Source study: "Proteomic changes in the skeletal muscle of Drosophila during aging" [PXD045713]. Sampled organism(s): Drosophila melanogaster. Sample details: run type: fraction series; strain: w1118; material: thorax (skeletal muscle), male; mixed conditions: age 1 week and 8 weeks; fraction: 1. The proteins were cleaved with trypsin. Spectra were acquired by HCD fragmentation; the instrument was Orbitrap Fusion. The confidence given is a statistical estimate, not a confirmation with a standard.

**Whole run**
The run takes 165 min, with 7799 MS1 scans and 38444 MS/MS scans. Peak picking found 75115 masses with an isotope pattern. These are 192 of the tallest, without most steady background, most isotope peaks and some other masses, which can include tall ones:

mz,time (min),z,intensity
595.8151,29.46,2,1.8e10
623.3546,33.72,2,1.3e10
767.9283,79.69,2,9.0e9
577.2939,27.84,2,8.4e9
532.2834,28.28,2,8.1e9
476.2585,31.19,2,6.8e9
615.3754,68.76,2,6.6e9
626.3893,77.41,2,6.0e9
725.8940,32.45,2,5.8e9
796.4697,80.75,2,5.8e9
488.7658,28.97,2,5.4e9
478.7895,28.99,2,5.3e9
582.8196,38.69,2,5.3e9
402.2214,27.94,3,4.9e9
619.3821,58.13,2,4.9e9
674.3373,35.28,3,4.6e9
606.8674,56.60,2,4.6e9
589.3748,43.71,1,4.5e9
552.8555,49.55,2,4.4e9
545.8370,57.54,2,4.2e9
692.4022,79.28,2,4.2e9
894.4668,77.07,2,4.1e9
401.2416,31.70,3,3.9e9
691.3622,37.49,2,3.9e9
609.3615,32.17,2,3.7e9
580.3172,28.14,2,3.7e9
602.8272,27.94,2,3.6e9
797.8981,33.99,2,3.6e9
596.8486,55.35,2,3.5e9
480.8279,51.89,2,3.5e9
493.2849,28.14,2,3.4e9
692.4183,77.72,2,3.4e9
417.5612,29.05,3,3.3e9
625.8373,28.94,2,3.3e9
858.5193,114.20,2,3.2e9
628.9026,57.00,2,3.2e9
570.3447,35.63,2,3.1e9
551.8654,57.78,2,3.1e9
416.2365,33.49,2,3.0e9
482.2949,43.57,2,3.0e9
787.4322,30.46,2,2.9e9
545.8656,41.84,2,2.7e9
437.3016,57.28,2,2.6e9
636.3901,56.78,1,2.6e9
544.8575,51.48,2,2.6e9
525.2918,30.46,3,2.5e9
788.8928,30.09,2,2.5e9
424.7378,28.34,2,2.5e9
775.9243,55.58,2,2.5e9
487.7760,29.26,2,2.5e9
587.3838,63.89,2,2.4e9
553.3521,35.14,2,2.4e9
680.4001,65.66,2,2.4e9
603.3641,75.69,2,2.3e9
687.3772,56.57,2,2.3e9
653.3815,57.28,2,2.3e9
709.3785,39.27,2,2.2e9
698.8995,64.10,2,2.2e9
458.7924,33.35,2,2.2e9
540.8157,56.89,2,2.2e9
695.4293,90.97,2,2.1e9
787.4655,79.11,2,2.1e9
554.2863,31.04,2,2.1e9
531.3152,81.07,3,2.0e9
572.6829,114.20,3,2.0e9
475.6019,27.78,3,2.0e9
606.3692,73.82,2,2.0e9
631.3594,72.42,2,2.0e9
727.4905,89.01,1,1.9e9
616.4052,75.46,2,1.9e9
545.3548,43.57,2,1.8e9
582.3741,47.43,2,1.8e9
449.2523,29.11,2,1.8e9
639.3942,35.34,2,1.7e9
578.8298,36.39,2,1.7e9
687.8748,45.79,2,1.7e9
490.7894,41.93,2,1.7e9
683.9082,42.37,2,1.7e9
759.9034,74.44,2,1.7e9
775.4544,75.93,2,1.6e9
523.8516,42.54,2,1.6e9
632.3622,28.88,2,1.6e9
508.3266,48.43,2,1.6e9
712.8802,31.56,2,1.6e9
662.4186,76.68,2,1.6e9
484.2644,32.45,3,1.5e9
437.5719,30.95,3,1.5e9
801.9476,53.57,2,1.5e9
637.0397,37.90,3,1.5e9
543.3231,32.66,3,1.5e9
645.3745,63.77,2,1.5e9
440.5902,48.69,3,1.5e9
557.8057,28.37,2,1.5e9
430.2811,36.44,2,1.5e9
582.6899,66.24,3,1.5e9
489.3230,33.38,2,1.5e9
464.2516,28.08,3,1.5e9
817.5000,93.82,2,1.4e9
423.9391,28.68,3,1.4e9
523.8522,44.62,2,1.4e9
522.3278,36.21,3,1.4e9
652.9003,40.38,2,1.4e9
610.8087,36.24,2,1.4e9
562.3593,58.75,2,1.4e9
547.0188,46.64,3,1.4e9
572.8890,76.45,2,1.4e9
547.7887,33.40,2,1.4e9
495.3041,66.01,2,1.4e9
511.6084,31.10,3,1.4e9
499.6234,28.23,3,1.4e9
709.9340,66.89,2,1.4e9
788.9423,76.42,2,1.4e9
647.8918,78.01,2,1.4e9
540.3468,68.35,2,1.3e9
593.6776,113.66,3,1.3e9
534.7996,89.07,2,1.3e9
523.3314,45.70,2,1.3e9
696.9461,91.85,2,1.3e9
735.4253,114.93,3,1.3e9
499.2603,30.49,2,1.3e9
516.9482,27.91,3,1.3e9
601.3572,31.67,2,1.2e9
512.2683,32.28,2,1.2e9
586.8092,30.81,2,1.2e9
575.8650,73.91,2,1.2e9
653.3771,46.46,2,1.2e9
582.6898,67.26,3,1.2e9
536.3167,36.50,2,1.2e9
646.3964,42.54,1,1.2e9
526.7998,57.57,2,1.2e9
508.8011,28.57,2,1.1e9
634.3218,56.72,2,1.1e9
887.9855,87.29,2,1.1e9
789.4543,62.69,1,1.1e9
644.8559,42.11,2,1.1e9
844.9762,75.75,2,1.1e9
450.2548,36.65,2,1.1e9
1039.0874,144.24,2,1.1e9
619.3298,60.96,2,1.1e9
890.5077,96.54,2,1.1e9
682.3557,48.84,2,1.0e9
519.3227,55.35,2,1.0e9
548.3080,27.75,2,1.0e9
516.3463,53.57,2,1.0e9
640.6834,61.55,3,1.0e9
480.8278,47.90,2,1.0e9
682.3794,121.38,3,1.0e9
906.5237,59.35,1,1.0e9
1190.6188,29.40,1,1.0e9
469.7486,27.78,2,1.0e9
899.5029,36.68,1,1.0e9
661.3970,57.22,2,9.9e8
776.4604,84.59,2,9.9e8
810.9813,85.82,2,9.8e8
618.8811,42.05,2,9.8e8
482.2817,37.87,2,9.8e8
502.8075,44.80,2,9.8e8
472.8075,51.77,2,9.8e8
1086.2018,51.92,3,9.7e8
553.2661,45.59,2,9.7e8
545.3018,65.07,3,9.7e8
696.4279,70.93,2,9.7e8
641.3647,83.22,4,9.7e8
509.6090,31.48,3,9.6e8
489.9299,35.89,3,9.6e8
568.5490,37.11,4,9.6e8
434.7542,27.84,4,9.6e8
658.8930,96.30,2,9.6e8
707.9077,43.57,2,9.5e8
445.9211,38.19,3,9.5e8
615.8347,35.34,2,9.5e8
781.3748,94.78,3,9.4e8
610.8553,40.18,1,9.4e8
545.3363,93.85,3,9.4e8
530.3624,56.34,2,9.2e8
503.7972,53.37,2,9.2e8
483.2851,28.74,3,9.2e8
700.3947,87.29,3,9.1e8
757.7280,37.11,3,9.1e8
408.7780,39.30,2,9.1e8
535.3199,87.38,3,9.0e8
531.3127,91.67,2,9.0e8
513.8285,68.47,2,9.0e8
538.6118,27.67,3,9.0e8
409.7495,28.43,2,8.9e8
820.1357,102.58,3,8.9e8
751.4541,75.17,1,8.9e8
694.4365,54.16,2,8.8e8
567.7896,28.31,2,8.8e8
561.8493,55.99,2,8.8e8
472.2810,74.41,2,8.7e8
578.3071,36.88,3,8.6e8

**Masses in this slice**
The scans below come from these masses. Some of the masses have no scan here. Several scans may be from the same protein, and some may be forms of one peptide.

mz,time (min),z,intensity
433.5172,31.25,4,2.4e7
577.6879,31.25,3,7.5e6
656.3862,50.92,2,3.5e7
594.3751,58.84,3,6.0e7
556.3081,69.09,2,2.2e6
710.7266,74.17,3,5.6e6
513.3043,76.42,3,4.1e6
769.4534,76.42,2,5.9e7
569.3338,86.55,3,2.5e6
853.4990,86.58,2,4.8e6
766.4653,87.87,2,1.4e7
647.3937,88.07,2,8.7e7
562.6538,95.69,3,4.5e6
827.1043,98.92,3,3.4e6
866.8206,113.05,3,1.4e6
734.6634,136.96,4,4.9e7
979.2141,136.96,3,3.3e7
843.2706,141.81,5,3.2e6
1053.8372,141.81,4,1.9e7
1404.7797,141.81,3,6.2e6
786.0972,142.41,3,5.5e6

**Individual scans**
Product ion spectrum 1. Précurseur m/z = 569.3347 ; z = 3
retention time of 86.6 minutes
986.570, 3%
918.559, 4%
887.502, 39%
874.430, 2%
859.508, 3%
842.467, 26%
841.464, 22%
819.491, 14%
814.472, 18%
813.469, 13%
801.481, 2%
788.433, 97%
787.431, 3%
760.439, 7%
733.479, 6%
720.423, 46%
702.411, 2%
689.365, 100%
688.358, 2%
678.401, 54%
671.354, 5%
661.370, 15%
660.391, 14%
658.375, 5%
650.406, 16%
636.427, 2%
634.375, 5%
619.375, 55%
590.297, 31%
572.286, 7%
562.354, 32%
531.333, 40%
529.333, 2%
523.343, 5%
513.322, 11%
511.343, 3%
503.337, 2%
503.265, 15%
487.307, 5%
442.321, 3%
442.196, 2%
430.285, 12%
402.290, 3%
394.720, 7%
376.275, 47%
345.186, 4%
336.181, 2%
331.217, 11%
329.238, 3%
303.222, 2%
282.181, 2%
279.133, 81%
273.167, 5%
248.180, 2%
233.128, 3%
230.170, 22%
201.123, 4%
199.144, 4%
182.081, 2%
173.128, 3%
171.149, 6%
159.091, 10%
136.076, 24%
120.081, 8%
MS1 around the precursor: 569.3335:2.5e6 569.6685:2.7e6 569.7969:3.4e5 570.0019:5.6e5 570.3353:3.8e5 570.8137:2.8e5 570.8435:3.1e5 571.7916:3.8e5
Explained peaks: 376.275: y1 +K(tmt), 562.354: y2 +W, 619.375: y3 +G, 720.423: y4 +T, 819.491: y5 +V, 918.559: y6 +V, 331.217: b1 +(tmt)-T, 503.265: b3 +GD, 590.297: b4 +S, 689.365: b5 +V, 788.433: b6 +V, 887.502: b7 +V, 986.570: b8 +V, 273.167: y2-NH3++, 702.411: y4-H2O, 801.481: y5-H2O, 572.286: b4-H2O, 671.354: b5-H2O, 303.222: a1, 661.370: a5, 760.439: a6, 859.508: a7, 171.149: int. VV-CO, 173.128: int. VT-CO, 199.144: int. VV, 201.123: int. VT, 159.091: imm(W), 230.170: cleaved tag
Best hit: (tmt)-TGDSVVVVTGWK(tmt), probability 0.99
From: Pyruvate kinase (Pyk, O62619)

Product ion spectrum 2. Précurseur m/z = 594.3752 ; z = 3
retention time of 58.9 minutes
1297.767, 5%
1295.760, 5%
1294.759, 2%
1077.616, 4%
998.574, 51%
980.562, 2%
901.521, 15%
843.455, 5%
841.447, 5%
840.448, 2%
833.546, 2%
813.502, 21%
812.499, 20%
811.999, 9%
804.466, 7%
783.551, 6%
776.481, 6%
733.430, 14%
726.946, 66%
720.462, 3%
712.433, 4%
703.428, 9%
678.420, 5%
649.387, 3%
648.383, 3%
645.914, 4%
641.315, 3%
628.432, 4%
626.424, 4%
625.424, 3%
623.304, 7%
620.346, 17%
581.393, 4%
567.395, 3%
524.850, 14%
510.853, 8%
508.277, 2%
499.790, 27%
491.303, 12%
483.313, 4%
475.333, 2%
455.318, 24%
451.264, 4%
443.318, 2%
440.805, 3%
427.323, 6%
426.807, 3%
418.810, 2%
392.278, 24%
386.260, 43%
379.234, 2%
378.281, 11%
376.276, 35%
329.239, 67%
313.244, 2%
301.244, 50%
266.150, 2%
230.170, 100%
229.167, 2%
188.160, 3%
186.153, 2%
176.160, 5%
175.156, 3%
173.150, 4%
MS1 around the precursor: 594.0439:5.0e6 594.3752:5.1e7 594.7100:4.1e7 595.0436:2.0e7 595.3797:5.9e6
Explained peaks: 376.276: y1 +K(tmt), 491.303: y2 +D, 620.346: y3 +E, 733.430: y4 +I, 804.466: y5 +A, 901.521: y6 +P, 451.264: y6++, 998.574: y7 +P, 499.790: y7++, 678.420: y8++ +K(tmt), 726.946: y9++ +P, 329.239: b1 +(tmt)-V, 783.551: b3 +PK(tmt), 392.278: b3++, 440.805: b4++ +P, 524.850: b6++ +PA, 581.393: b7++ +I, 645.914: b8++ +E, 703.428: b9++ +D, 980.562: y7-H2O, 301.244: a1, 266.150: int. PPA, 379.234: int. PPAI, 427.323: int. PK(tmt)-CO, 455.318: int. PK(tmt), 508.277: int. PPAIE, 623.304: int. PPAIED, 720.462: int. PK(tmt)PPA, 833.546: int. PK(tmt)PPAI, 230.170: cleaved tag
Best hit: (tmt)-VPK(tmt)PPAIEDK(tmt), probability 0.99
From: Heat shock protein 23 (Hsp23, P02516)

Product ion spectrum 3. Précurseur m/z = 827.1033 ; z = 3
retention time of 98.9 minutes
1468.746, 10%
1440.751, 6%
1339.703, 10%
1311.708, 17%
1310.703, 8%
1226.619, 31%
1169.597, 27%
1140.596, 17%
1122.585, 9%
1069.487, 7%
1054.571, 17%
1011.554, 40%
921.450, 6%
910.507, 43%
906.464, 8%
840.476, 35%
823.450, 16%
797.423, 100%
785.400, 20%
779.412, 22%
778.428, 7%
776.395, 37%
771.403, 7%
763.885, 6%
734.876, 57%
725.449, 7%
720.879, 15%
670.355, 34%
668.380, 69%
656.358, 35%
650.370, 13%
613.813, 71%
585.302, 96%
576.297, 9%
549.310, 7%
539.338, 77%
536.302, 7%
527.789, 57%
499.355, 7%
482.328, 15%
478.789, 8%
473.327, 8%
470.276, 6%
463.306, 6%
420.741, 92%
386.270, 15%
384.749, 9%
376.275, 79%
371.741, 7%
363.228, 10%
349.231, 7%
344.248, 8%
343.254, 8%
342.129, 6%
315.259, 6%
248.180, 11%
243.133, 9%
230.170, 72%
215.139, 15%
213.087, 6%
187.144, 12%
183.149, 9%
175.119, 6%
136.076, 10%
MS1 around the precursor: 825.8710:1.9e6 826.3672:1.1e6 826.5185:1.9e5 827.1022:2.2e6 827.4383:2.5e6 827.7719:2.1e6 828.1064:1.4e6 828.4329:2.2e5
Explained peaks: 376.275: y1 +K(tmt), 539.338: y2 +Y, 668.380: y3 +E, 797.423: y4 +E, 910.507: y5 +L, 1011.554: y6 +T, 1140.596: y7 +E, 1310.703: y9 +GL, 386.270: b1 +(tmt)-R, 499.355: b2 +L, 725.449: b4 +PE, 363.228: b4++, 840.476: b5 +D, 420.741: b5++, 470.276: b6++ +V, 1054.571: b7 +D, 527.789: b7++, 1169.597: b8 +D, 585.302: b8++, 1226.619: b9 +G, 613.813: b9++, 1339.703: b10 +L, 670.355: b10++, 1468.746: b11 +E, 734.876: b11++, 785.400: b12++ +T, 906.464: b14++ +LE, 650.370: y3-H2O, 779.412: y4-H2O, 1122.585: y7-H2O, 482.328: b2-NH3, 823.450: b5-NH3, 576.297: b8-H2O++, 776.395: b12-H2O++, 1311.708: a10, 1440.751: a11, 187.144: int. TL-CO, 215.139: int. TL, 243.133: int. LE, 342.129: int. PED, 136.076: imm(Y), 230.170: cleaved tag
Best hit: (tmt)-RLPEDVDDGLETLEEYK(tmt), probability 0.99
From: Cln7, isoform A (Cln7, Q9VS51)

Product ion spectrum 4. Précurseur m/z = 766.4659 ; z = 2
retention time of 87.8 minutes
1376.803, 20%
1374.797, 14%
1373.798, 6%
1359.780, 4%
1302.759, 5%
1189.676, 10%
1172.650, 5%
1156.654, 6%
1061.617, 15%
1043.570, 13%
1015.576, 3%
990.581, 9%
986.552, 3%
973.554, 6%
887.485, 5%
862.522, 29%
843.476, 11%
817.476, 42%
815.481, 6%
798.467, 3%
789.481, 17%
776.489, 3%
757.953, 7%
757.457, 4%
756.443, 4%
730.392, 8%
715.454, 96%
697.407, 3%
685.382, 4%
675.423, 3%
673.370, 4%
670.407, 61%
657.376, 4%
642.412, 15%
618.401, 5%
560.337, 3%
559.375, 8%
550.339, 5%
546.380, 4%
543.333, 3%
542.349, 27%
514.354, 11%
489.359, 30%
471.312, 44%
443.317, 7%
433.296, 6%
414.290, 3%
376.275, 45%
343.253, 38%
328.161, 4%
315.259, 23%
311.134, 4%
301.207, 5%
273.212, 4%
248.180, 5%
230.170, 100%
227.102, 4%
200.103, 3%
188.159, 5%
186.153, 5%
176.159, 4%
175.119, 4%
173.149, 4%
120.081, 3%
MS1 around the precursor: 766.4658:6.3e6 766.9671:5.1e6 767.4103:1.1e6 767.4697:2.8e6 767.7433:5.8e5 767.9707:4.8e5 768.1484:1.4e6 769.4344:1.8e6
Explained peaks: 376.275: y1 +K(tmt), 433.296: y2 +G, 546.380: y3 +I, 776.489: y5 +MV, 301.207: b1 +(tmt)-A, 414.290: b2 +I, 543.333: b3 +E, 657.376: b4 +N, 756.443: b5 +V, 887.485: b6 +M, 986.552: b7 +V, 1156.654: b9 +IG, 273.212: a1, 757.457: precursor-H2O++, 757.953: precursor-NH3++, 230.170: cleaved tag
Best hit: (tmt)-AIENVMVIGK(tmt), probability 0.90
From: Anion exchange protein (Ndae1, M9PC95)

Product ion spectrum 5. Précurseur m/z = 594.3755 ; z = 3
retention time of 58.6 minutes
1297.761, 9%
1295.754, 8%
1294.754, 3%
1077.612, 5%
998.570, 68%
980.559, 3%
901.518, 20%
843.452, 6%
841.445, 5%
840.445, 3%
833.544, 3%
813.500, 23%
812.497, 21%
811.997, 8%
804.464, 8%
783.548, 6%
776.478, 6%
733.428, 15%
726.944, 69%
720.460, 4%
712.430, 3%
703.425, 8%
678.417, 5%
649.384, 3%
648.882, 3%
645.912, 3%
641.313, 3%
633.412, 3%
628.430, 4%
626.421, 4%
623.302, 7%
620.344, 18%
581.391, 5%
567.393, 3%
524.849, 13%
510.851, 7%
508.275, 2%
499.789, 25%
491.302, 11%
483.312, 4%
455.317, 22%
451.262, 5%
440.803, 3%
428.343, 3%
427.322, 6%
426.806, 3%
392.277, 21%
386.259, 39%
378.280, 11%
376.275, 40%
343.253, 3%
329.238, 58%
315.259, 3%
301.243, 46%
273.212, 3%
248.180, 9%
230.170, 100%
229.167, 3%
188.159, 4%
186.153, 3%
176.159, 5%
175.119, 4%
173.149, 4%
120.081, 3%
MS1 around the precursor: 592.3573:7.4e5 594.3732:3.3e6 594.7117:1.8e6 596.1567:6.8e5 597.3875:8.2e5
Same precursor as scan 2 and at about the same time. Recurring here: scan 2's y4, y5, y6, y6++, y7, y7++, y8++ and y9++.
Explained peaks: 376.275: y1 +K(tmt), 491.302: y2 +D, 620.344: y3 +E, 733.428: y4 +I, 804.464: y5 +A, 901.518: y6 +P, 451.262: y6++, 998.570: y7 +P, 499.789: y7++, 678.417: y8++ +K(tmt), 726.944: y9++ +P, 329.238: b1 +(tmt)-V, 783.548: b3 +PK(tmt), 392.277: b3++, 440.803: b4++ +P, 524.849: b6++ +PA, 581.391: b7++ +I, 645.912: b8++ +E, 703.425: b9++ +D, 980.559: y7-H2O, 301.243: a1, 427.322: int. PK(tmt)-CO, 455.317: int. PK(tmt), 508.275: int. PPAIE, 623.302: int. PPAIED, 720.460: int. PK(tmt)PPA, 833.544: int. PK(tmt)PPAI, 230.170: cleaved tag
Best hit: (tmt)-VPK(tmt)PPAIEDK(tmt), probability 0.99
From: Heat shock protein 23 (Hsp23, P02516)

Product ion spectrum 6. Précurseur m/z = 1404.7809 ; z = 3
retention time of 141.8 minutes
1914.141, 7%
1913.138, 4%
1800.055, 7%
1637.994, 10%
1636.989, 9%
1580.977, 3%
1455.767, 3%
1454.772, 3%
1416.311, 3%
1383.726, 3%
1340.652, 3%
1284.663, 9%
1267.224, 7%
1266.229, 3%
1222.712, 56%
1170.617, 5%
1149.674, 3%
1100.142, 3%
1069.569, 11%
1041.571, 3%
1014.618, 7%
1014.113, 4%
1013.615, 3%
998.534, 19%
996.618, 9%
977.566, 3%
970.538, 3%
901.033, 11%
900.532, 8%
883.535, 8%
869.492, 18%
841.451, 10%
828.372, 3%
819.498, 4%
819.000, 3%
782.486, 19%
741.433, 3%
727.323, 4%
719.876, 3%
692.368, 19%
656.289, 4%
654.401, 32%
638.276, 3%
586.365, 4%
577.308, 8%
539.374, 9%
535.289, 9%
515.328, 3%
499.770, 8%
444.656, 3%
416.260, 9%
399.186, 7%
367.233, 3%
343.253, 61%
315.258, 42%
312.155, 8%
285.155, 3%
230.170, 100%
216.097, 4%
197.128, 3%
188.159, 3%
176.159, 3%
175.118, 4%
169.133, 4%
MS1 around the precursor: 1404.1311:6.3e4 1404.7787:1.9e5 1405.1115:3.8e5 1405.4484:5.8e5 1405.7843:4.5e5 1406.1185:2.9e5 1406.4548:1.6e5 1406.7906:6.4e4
Explained peaks: 175.118: y1 +R, 416.260: y4 +LAG, 515.328: y5 +V, 586.365: y6 +A, 782.486: y8 +PV, 883.535: y9 +T, 996.618: y10 +L, 1222.712: y12 +PE, 1636.989: y14 +GK(tmt), 819.000: y14++, 1800.055: y15 +Y, 900.532: y15++, 1913.138: y16 +I, 1013.615: y17++ +I, 1266.229: y22++, 343.253: b1 +(tmt)-I, 539.374: b3 +PV, 654.401: b4 +D, 741.433: b5 +S, 869.492: b6 +Q, 998.534: b7 +E, 1069.569: b8 +A, 1170.617: b9 +T, 1284.663: b10 +N, 1383.726: b11 +V, 1454.772: b12 +A, 315.258: a1, 970.538: a7, 1041.571: a8, 169.133: int. PV-CO, 197.128: int. PV, 216.097: int. SQ, 285.155: int. NVA, 312.155: int. PVD, 367.233: int. PVAV, 399.186: int. PVDS, 656.289: int. PVDSQE, 230.170: cleaved tag, 819.498: y14++ 13C, 901.033: y15++ 13C, 1014.113: y17++ 13C, 1014.618: y17++ 13C2, 1455.767: b12 13C, 1637.994: y14 13C, 1914.141: y16 13C
Best hit: (tmt)-IPVDSQEATNVANIYAVGDIIYGK(tmt)PELTPVAVLAGR, probability 0.99
From: Thioredoxin reductase 1, mitochondrial (Trxr1, P91938)

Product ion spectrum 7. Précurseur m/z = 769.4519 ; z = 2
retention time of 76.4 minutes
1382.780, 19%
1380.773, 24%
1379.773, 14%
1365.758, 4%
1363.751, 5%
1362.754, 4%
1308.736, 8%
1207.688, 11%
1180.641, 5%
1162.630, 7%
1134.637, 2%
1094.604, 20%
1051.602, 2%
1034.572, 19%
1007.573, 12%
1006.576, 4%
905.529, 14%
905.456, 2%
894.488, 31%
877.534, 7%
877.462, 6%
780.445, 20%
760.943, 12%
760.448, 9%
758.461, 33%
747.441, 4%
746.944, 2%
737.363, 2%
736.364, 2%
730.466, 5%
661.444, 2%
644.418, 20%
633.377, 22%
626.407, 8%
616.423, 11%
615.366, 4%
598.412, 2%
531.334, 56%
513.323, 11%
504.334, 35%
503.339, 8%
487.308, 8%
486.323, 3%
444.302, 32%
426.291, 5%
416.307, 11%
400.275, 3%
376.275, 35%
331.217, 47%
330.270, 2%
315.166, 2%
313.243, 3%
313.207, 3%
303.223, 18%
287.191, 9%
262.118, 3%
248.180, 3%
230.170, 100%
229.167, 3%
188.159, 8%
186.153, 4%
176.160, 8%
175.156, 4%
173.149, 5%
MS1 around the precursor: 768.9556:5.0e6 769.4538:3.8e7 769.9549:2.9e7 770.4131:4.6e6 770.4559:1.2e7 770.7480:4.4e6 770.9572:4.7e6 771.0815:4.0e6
Explained peaks: 376.275: y1 +K(tmt), 504.334: y2 +Q, 633.377: y3 +E, 780.445: y4 +F, 894.488: y5 +N, 1007.573: y6 +I, 1094.604: y7 +S, 1207.688: y8 +L, 331.217: b1 +(tmt)-T, 444.302: b2 +L, 531.334: b3 +S, 644.418: b4 +I, 758.461: b5 +N, 905.529: b6 +F, 1034.572: b7 +E, 1162.630: b8 +Q, 486.323: y2-H2O, 487.308: y2-NH3, 615.366: y3-H2O, 877.462: y5-NH3, 426.291: b2-H2O, 513.323: b3-H2O, 626.407: b4-H2O, 303.223: a1, 416.307: a2, 503.339: a3, 616.423: a4, 730.466: a5, 877.534: a6, 1006.576: a7, 1134.637: a8, 760.448: precursor-H2O++, 760.943: precursor-NH3++, 262.118: int. NF, 315.166: int. SIN, 230.170: cleaved tag
Best hit: (tmt)-TLSINFEQK(tmt), probability 0.99
From: Exportin-2 (Cse1, Q9XZU1)

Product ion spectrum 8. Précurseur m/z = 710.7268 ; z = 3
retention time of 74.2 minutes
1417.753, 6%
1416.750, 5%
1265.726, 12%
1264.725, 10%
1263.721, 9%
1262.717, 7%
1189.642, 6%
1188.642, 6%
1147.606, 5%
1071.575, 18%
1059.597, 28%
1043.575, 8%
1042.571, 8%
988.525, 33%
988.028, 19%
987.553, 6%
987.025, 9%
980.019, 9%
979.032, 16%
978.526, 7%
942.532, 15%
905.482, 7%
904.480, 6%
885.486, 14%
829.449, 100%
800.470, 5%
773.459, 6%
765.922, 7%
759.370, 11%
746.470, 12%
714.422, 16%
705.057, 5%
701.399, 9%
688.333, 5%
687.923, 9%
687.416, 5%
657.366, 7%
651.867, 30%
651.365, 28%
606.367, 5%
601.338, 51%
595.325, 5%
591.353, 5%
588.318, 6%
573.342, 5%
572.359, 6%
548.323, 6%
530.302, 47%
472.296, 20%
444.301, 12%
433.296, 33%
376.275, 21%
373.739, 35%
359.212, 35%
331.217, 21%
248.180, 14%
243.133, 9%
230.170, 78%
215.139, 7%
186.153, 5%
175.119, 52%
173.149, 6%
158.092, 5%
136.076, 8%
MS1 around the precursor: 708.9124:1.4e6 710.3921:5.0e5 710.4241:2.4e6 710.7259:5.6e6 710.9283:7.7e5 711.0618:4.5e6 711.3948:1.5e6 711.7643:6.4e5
Explained peaks: 175.119: y1 +R, 746.470: y4 +K(tmt)VD, 373.739: y4++, 1059.597: y7 +PTD, 530.302: y7++, 1188.642: y8 +E, 651.365: y9++ +I, 1416.750: y10 +D, 359.212: b1 +(tmt)-E, 472.296: b2 +I, 601.338: b3 +E, 714.422: b4 +I, 829.449: b5 +D, 942.532: b6 +I, 1071.575: b7 +E, 978.526: b13++, 158.092: y1-NH3, 1042.571: y7-NH3, 331.217: a1, 444.301: a2, 573.342: a3, 1043.575: a7, 705.057: precursor-NH3+++, 215.139: int. IE-CO, 243.133: int. IE, 572.359: int. DK(tmt)V, 885.486: int. PTDK(tmt)VD, 230.170: cleaved tag, 651.867: y9++ 13C, 1189.642: y8 13C, 1417.753: y10 13C
Best hit: (tmt)-EIEIDIEPTDK(tmt)VDR, probability 0.99
From: Ubiquitin-like protein NEDD8 (Nedd8, Q9VJ33)

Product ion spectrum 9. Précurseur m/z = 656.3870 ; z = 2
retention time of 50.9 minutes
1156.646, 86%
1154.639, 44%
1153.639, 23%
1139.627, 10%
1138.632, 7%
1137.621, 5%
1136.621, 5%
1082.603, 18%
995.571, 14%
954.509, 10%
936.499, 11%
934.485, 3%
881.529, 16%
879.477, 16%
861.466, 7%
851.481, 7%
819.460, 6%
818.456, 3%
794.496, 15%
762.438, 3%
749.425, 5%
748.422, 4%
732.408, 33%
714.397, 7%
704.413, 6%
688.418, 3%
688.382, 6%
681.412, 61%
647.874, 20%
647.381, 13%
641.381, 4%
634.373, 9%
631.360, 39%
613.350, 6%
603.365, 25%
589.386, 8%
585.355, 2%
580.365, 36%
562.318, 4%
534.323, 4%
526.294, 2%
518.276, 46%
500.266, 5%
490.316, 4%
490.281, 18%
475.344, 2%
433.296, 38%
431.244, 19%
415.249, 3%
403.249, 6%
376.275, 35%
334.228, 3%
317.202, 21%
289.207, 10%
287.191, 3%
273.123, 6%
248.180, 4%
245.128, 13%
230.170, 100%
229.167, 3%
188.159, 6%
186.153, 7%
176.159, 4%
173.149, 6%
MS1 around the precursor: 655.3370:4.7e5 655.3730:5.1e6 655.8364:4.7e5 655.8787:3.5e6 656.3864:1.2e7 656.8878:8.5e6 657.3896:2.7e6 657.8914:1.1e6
Explained peaks: 376.275: y1 +K(tmt), 433.296: y2 +G, 580.365: y3 +F, 681.412: y4 +T, 794.496: y5 +I, 881.529: y6 +S, 995.571: y7 +N, 317.202: b1 +(tmt)-S, 431.244: b2 +N, 518.276: b3 +S, 631.360: b4 +I, 732.408: b5 +T, 879.477: b6 +F, 936.499: b7 +G, 500.266: b3-H2O, 613.350: b4-H2O, 714.397: b5-H2O, 861.466: b6-H2O, 289.207: a1, 403.249: a2, 490.281: a3, 603.365: a4, 704.413: a5, 851.481: a6, 647.381: precursor-H2O++, 647.874: precursor-NH3++, 230.170: cleaved tag
Best hit: (tmt)-SNSITFGK(tmt), probability 0.99
From: Fatty acyl-CoA reductase (Sgp, Q9VLJ7)

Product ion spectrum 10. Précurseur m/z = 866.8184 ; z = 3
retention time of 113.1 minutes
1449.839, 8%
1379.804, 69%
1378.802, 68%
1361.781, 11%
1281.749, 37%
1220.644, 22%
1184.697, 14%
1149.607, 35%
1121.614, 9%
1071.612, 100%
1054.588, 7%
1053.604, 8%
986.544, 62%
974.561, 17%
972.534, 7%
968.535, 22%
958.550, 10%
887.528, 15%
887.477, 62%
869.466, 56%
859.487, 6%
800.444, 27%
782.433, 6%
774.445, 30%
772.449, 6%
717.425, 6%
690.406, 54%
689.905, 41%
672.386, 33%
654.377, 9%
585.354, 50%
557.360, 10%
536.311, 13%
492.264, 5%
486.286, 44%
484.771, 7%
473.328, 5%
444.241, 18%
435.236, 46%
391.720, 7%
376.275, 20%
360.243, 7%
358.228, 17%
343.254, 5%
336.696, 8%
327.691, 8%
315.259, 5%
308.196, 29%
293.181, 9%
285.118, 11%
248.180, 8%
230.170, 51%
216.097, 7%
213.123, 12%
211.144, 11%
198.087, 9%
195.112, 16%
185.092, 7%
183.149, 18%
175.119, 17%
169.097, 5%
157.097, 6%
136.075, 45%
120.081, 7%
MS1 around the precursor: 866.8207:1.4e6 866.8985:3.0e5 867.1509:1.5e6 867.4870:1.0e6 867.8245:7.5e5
Explained peaks: 175.119: y1 +R, 717.425: y6, 774.445: y7 +G, 887.528: y8 +I, 974.561: y9 +S, 1071.612: y10 +P, 536.311: y10++, 1184.697: y11 +L, 1281.749: y12 +P, 1378.802: y13 +P, 689.905: y13++, 1449.839: y14 +A, 358.228: b1 +(tmt)-Q, 486.286: b2 +Q, 585.354: b3 +V, 672.386: b4 +S, 800.444: b5 +Q, 887.477: b6 +S, 986.544: b7 +V, 1149.607: b8 +Y, 1220.644: b9 +A, 1053.604: y10-H2O, 1054.588: y10-NH3, 1361.781: y13-NH3, 654.377: b4-H2O, 782.433: b5-H2O, 869.466: b6-H2O, 968.535: b7-H2O, 557.360: a3, 772.449: a5, 859.487: a6, 958.550: a7, 1121.614: a8, 157.097: int. PS-CO, 169.097: int. AP, 183.149: int. PL-CO, 185.092: int. PS, 195.112: int. PP, 198.087: int. SQ-H2O, 211.144: int. PL, 216.097: int. SQ, 308.196: int. PPL, 136.075: imm(Y), 230.170: cleaved tag, 690.406: y13++ 13C, 1379.804: y13 13C
Best hit: (tmt)-QQVSQSVYAPPLPSIGSTLLQR, probability 0.99
From: Uncharacterized protein, isoform A (CG9487, A8DYY0)

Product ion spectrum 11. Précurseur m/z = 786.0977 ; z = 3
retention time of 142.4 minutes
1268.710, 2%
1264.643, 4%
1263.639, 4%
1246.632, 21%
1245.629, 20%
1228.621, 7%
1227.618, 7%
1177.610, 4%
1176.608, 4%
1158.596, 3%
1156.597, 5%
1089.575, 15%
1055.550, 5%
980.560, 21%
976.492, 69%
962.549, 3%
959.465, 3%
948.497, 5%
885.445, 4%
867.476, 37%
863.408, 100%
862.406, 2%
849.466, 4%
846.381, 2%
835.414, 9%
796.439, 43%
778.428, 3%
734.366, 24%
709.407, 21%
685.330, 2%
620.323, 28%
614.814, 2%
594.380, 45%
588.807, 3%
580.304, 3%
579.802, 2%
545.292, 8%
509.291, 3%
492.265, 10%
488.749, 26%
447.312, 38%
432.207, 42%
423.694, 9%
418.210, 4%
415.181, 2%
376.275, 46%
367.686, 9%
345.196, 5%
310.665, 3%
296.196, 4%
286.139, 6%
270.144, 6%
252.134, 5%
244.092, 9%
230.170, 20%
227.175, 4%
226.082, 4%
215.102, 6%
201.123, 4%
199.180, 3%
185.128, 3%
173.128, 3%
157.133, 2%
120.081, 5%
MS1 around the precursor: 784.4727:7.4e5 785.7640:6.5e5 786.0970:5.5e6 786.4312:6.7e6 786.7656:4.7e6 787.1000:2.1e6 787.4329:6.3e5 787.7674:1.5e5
Explained peaks: 376.275: y1 +K(tmt), 447.312: y2 +A, 594.380: y3 +F, 709.407: y4 +D, 796.439: y5 +S, 867.476: y6 +A, 980.560: y7 +L, 345.196: b1 +(tmt)-D, 492.265: b2 +F, 620.323: b3 +Q, 734.366: b4 +N, 863.408: b5 +E, 976.492: b6 +L, 1089.575: b7 +L, 1176.608: b8 +S, 1263.639: b9 +S, 778.428: y5-H2O, 849.466: y6-H2O, 962.549: y7-H2O, 846.381: b5-NH3, 959.465: b6-NH3, 1158.596: b8-H2O, 1245.629: b9-H2O, 835.414: a5, 948.497: a6, 157.133: int. LA-CO, 173.128: int. LS-CO, 185.128: int. LA, 199.180: int. LL-CO, 201.123: int. LS, 226.082: int. NE-H2O, 227.175: int. LL, 244.092: int. NE, 120.081: imm(F), 230.170: cleaved tag, 1177.610: b8 13C, 1246.632: b9-H2O 13C, 1264.643: b9 13C
Best hit: (tmt)-DFQNELLSSILASDFAK(tmt), probability 0.99
From: Putative tRNA pseudouridine synthase Pus10 (Pus10, Q9VPK7)

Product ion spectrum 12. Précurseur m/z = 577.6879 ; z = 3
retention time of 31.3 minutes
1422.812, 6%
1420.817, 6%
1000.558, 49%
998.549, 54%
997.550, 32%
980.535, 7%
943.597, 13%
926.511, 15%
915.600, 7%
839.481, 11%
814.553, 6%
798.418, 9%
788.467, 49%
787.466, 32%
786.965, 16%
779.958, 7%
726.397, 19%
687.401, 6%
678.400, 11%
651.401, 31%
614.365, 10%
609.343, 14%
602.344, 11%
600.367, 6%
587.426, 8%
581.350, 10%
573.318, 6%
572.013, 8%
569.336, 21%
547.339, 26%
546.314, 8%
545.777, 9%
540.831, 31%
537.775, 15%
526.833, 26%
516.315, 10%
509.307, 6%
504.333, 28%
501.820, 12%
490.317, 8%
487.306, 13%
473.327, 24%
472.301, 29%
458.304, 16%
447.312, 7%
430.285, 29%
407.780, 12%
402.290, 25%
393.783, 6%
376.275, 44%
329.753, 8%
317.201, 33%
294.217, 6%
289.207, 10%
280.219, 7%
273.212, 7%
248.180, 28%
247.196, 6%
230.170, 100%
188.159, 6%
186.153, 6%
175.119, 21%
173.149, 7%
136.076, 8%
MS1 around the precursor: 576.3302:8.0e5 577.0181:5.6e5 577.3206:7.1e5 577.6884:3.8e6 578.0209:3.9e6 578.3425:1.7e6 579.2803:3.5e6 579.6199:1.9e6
Explained peaks: 376.275: y1 +K(tmt), 504.333: y2 +Q, 651.401: y3 +F, 788.467: y4 +H, 587.426: b1 +(tmt)-K(tmt), 294.217: b1++, 814.553: b3 +VQ, 407.780: b3++, 943.597: b4 +E, 472.301: b4++, 540.831: b5++ +H, 614.365: b6++ +F, 678.400: b7++ +Q, 487.306: y2-NH3, 915.600: a4, 572.013: precursor-NH3+++, 230.170: cleaved tag
Best hit: (tmt)-K(tmt)VQEHFQK(tmt), probability 0.99
From: Cytochrome c oxidase subunit 7A, mitochondrial (COX7A, Q9VHS2)

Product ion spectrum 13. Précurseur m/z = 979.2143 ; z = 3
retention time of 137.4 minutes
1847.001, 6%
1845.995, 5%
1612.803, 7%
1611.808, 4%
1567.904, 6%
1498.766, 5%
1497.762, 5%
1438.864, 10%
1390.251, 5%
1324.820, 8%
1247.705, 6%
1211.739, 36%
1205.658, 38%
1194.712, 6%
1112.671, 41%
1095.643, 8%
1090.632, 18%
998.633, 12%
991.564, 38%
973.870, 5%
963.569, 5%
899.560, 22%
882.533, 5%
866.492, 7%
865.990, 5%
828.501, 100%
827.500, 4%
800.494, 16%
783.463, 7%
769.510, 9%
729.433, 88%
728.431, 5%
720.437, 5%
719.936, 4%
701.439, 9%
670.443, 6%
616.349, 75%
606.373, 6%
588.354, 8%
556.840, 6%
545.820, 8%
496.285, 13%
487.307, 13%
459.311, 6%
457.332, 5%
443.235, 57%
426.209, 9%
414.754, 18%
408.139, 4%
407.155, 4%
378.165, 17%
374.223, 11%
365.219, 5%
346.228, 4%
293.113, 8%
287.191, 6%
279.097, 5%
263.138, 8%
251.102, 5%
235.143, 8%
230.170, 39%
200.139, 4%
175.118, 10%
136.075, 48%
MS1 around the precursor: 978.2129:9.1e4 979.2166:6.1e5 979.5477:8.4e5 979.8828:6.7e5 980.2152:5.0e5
Explained peaks: 175.118: y1 +R, 443.235: y4 +PGN, 800.494: y5 +K(tmt), 899.560: y6 +V, 998.633: y7 +V, 1112.671: y8 +N, 556.840: y8++, 1211.739: y9 +V, 606.373: y9++, 1324.820: y10 +I, 1438.864: y11 +N, 719.936: y11++, 1567.904: y12 +E, 865.990: y13++ +Y, 1845.995: y14 +D, 287.191: b1 +(tmt)-G, 374.223: b2 +S, 487.307: b3 +L, 616.349: b4 +E, 729.433: b5 +I, 828.501: b6 +V, 991.564: b7 +Y, 1090.632: b8 +V, 1205.658: b9 +D, 1497.762: b11 +YE, 1611.808: b12 +N, 426.209: y4-NH3, 783.463: y5-NH3, 882.533: y6-NH3, 1095.643: y8-NH3, 1194.712: y9-NH3, 346.228: a2, 459.311: a3, 588.354: a4, 701.439: a5, 963.569: a7, 235.143: int. VY-CO, 251.102: int. DY-CO, 263.138: int. VY, 279.097: int. DY, 293.113: int. YE, 378.165: int. YVD, 407.155: int. YEN, 408.139: int. DYE, 457.332: int. VK(tmt), 670.443: int. NVVK(tmt), 136.075: imm(Y), 230.170: cleaved tag, 720.437: y11++ 13C, 866.492: y13++ 13C, 1498.766: b11 13C, 1612.803: b12 13C, 1847.001: y14 13C
Best hit: (tmt)-GSLEIVYVDYENIVNVVK(tmt)PGNR, probability 0.99
From: Pyruvate kinase (Pyk, O62619)

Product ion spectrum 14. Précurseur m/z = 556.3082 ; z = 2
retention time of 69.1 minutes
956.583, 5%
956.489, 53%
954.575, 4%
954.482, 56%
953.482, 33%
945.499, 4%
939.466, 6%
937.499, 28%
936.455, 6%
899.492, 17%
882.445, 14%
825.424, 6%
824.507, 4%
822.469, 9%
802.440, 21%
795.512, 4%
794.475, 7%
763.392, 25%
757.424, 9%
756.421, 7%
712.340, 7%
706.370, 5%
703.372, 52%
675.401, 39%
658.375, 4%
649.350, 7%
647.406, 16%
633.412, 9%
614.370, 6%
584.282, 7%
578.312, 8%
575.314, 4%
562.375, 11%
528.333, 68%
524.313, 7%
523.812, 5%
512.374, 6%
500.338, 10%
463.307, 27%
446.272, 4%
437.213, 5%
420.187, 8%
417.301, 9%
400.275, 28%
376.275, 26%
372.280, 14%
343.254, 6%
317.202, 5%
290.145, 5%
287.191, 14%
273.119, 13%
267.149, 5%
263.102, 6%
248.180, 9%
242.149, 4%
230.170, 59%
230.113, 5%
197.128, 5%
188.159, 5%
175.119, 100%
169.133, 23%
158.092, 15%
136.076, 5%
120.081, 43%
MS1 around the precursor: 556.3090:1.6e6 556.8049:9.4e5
Explained peaks: 175.119: y1 +R, 290.145: y2 +D, 437.213: y3 +F, 584.282: y4 +F, 712.340: y5 +Q, 825.424: y6 +L, 287.191: b1 +(tmt)-G, 400.275: b2 +L, 528.333: b3 +Q, 675.401: b4 +F, 822.469: b5 +F, 937.499: b6 +D, 158.092: y1-NH3, 273.119: y2-NH3, 420.187: y3-NH3, 658.375: b4-NH3, 372.280: a2, 500.338: a3, 647.406: a4, 794.475: a5, 242.149: int. LQ, 263.102: int. FD, 120.081: imm(F), 230.170: cleaved tag
Best hit: (tmt)-GLQFFDR, probability 0.99
From: Anion exchange protein (Ndae1, M9PC95)

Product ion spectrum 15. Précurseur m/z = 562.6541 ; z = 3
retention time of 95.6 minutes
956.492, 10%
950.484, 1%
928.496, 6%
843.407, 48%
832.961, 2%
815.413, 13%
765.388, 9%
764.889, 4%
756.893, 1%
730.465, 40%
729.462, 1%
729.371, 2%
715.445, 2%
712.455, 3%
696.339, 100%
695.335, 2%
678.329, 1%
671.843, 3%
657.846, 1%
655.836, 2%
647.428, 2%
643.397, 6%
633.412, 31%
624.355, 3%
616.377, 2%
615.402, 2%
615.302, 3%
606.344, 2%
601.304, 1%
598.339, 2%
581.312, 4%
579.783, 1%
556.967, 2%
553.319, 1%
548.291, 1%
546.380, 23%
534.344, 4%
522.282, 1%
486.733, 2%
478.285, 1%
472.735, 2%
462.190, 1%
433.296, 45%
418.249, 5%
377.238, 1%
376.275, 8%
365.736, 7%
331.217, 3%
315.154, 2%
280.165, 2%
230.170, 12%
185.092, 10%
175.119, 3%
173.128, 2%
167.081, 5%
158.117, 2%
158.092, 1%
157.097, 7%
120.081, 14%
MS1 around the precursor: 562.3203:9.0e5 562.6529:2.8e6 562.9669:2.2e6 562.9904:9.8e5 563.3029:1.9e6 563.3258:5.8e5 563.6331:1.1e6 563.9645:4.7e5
Explained peaks: 376.275: y1 +K(tmt), 433.296: y2 +G, 546.380: y3 +I, 633.412: y4 +S, 730.465: y5 +P, 365.736: y5++, 331.217: b1 +(tmt)-T, 418.249: b2 +S, 581.312: b3 +Y, 696.339: b4 +D, 843.407: b5 +F, 956.492: b6 +I, 615.402: y4-H2O, 712.455: y5-H2O, 678.329: b4-H2O, 815.413: a5, 928.496: a6, 157.097: int. PS-CO, 167.081: int. PS-H2O, 185.092: int. PS, 120.081: imm(F), 230.170: cleaved tag
Best hit: (tmt)-TSYDFIPSIGK(tmt), probability 0.99
From: Mitochondrial chaperone BCS1 (CG4908, Q1EHJ2)

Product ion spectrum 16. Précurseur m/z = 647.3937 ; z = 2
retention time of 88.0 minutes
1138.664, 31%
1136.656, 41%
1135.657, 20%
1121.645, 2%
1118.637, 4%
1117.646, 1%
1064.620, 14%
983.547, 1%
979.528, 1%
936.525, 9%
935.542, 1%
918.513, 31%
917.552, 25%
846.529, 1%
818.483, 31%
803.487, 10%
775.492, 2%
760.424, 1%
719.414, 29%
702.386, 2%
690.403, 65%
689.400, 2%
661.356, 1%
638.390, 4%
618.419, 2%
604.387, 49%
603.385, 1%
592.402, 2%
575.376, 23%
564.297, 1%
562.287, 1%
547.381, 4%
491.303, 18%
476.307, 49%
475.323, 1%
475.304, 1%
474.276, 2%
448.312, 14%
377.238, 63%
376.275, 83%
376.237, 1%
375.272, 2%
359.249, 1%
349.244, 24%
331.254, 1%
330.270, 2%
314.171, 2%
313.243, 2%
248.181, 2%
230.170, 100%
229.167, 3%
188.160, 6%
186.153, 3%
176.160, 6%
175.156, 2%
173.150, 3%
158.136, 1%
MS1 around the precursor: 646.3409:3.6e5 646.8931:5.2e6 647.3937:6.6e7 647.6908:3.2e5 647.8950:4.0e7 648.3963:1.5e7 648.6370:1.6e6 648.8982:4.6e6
Explained peaks: 376.275: y1 +K(tmt), 491.303: y2 +D, 604.387: y3 +L, 719.414: y4 +D, 818.483: y5 +V, 917.552: y6 +V, 377.238: b1 +(tmt)-F, 476.307: b2 +V, 575.376: b3 +V, 690.403: b4 +D, 803.487: b5 +L, 918.513: b6 +D, 359.249: y1-NH3, 474.276: y2-NH3, 702.386: y4-NH3, 349.244: a1, 448.312: a2, 547.381: a3, 775.492: a5, 638.390: precursor-H2O++, 314.171: int. VVD, 230.170: cleaved tag
Best hit: (tmt)-FVVDLDK(tmt), probability 0.99
From: 26S proteasome regulatory subunit 8 (Rpt6, O18413)

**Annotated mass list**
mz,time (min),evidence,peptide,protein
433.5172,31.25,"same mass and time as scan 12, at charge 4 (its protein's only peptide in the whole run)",(tmt)-K(tmt)VQEHFQK(tmt),COX7A (rests on one peptide)
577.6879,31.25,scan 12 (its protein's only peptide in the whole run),(tmt)-K(tmt)VQEHFQK(tmt),COX7A (rests on one peptide)
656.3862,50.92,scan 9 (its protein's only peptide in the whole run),(tmt)-SNSITFGK(tmt),Sgp (rests on one peptide)
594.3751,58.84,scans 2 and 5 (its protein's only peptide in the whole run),(tmt)-VPK(tmt)PPAIEDK(tmt),Hsp23 (rests on one peptide)
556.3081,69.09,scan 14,(tmt)-GLQFFDR,Ndae1
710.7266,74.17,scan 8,(tmt)-EIEIDIEPTDK(tmt)VDR,Nedd8
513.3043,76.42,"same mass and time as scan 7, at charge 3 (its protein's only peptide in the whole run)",(tmt)-TLSINFEQK(tmt),Cse1 (rests on one peptide)
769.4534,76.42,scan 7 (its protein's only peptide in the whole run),(tmt)-TLSINFEQK(tmt),Cse1 (rests on one peptide)
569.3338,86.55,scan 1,(tmt)-TGDSVVVVTGWK(tmt),Pyk
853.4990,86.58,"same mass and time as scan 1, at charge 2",(tmt)-TGDSVVVVTGWK(tmt),Pyk
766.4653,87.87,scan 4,(tmt)-AIENVMVIGK(tmt),Ndae1
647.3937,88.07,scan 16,(tmt)-FVVDLDK(tmt),Rpt6
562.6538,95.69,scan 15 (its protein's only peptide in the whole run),(tmt)-TSYDFIPSIGK(tmt),Mitochondrial chaperone BCS1 (Q1EHJ2) (rests on one peptide)
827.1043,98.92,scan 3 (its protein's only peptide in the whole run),(tmt)-RLPEDVDDGLETLEEYK(tmt),Cln7 (rests on one peptide)
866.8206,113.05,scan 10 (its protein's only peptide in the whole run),(tmt)-QQVSQSVYAPPLPSIGSTLLQR,"Uncharacterized protein, isoform A (A8DYY0) (rests on one peptide)"
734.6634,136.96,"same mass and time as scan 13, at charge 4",(tmt)-GSLEIVYVDYENIVNVVK(tmt)PGNR,Pyk
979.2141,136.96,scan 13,(tmt)-GSLEIVYVDYENIVNVVK(tmt)PGNR,Pyk
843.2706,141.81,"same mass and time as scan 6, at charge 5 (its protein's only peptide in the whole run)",(tmt)-IPVDSQEATNVANIYAVGDIIYGK(tmt)PELTPVAVLAGR,Trxr1 (rests on one peptide)
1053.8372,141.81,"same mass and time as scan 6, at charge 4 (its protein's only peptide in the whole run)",(tmt)-IPVDSQEATNVANIYAVGDIIYGK(tmt)PELTPVAVLAGR,Trxr1 (rests on one peptide)
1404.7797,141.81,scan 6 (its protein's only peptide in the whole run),(tmt)-IPVDSQEATNVANIYAVGDIIYGK(tmt)PELTPVAVLAGR,Trxr1 (rests on one peptide)
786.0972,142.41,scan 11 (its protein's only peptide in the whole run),(tmt)-DFQNELLSSILASDFAK(tmt),Pus10 (rests on one peptide)

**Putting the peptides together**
- Scans 1 and 13: 2 peptides of Pyruvate kinase (Pyk, O62619). These scans cover residues 155-176 and 507-518 of its 533 residues.
- Scans 4 and 14: 2 peptides of Anion exchange protein (Ndae1, M9PC95). These scans cover residues 627-636 and 918-924 of its 1046 residues.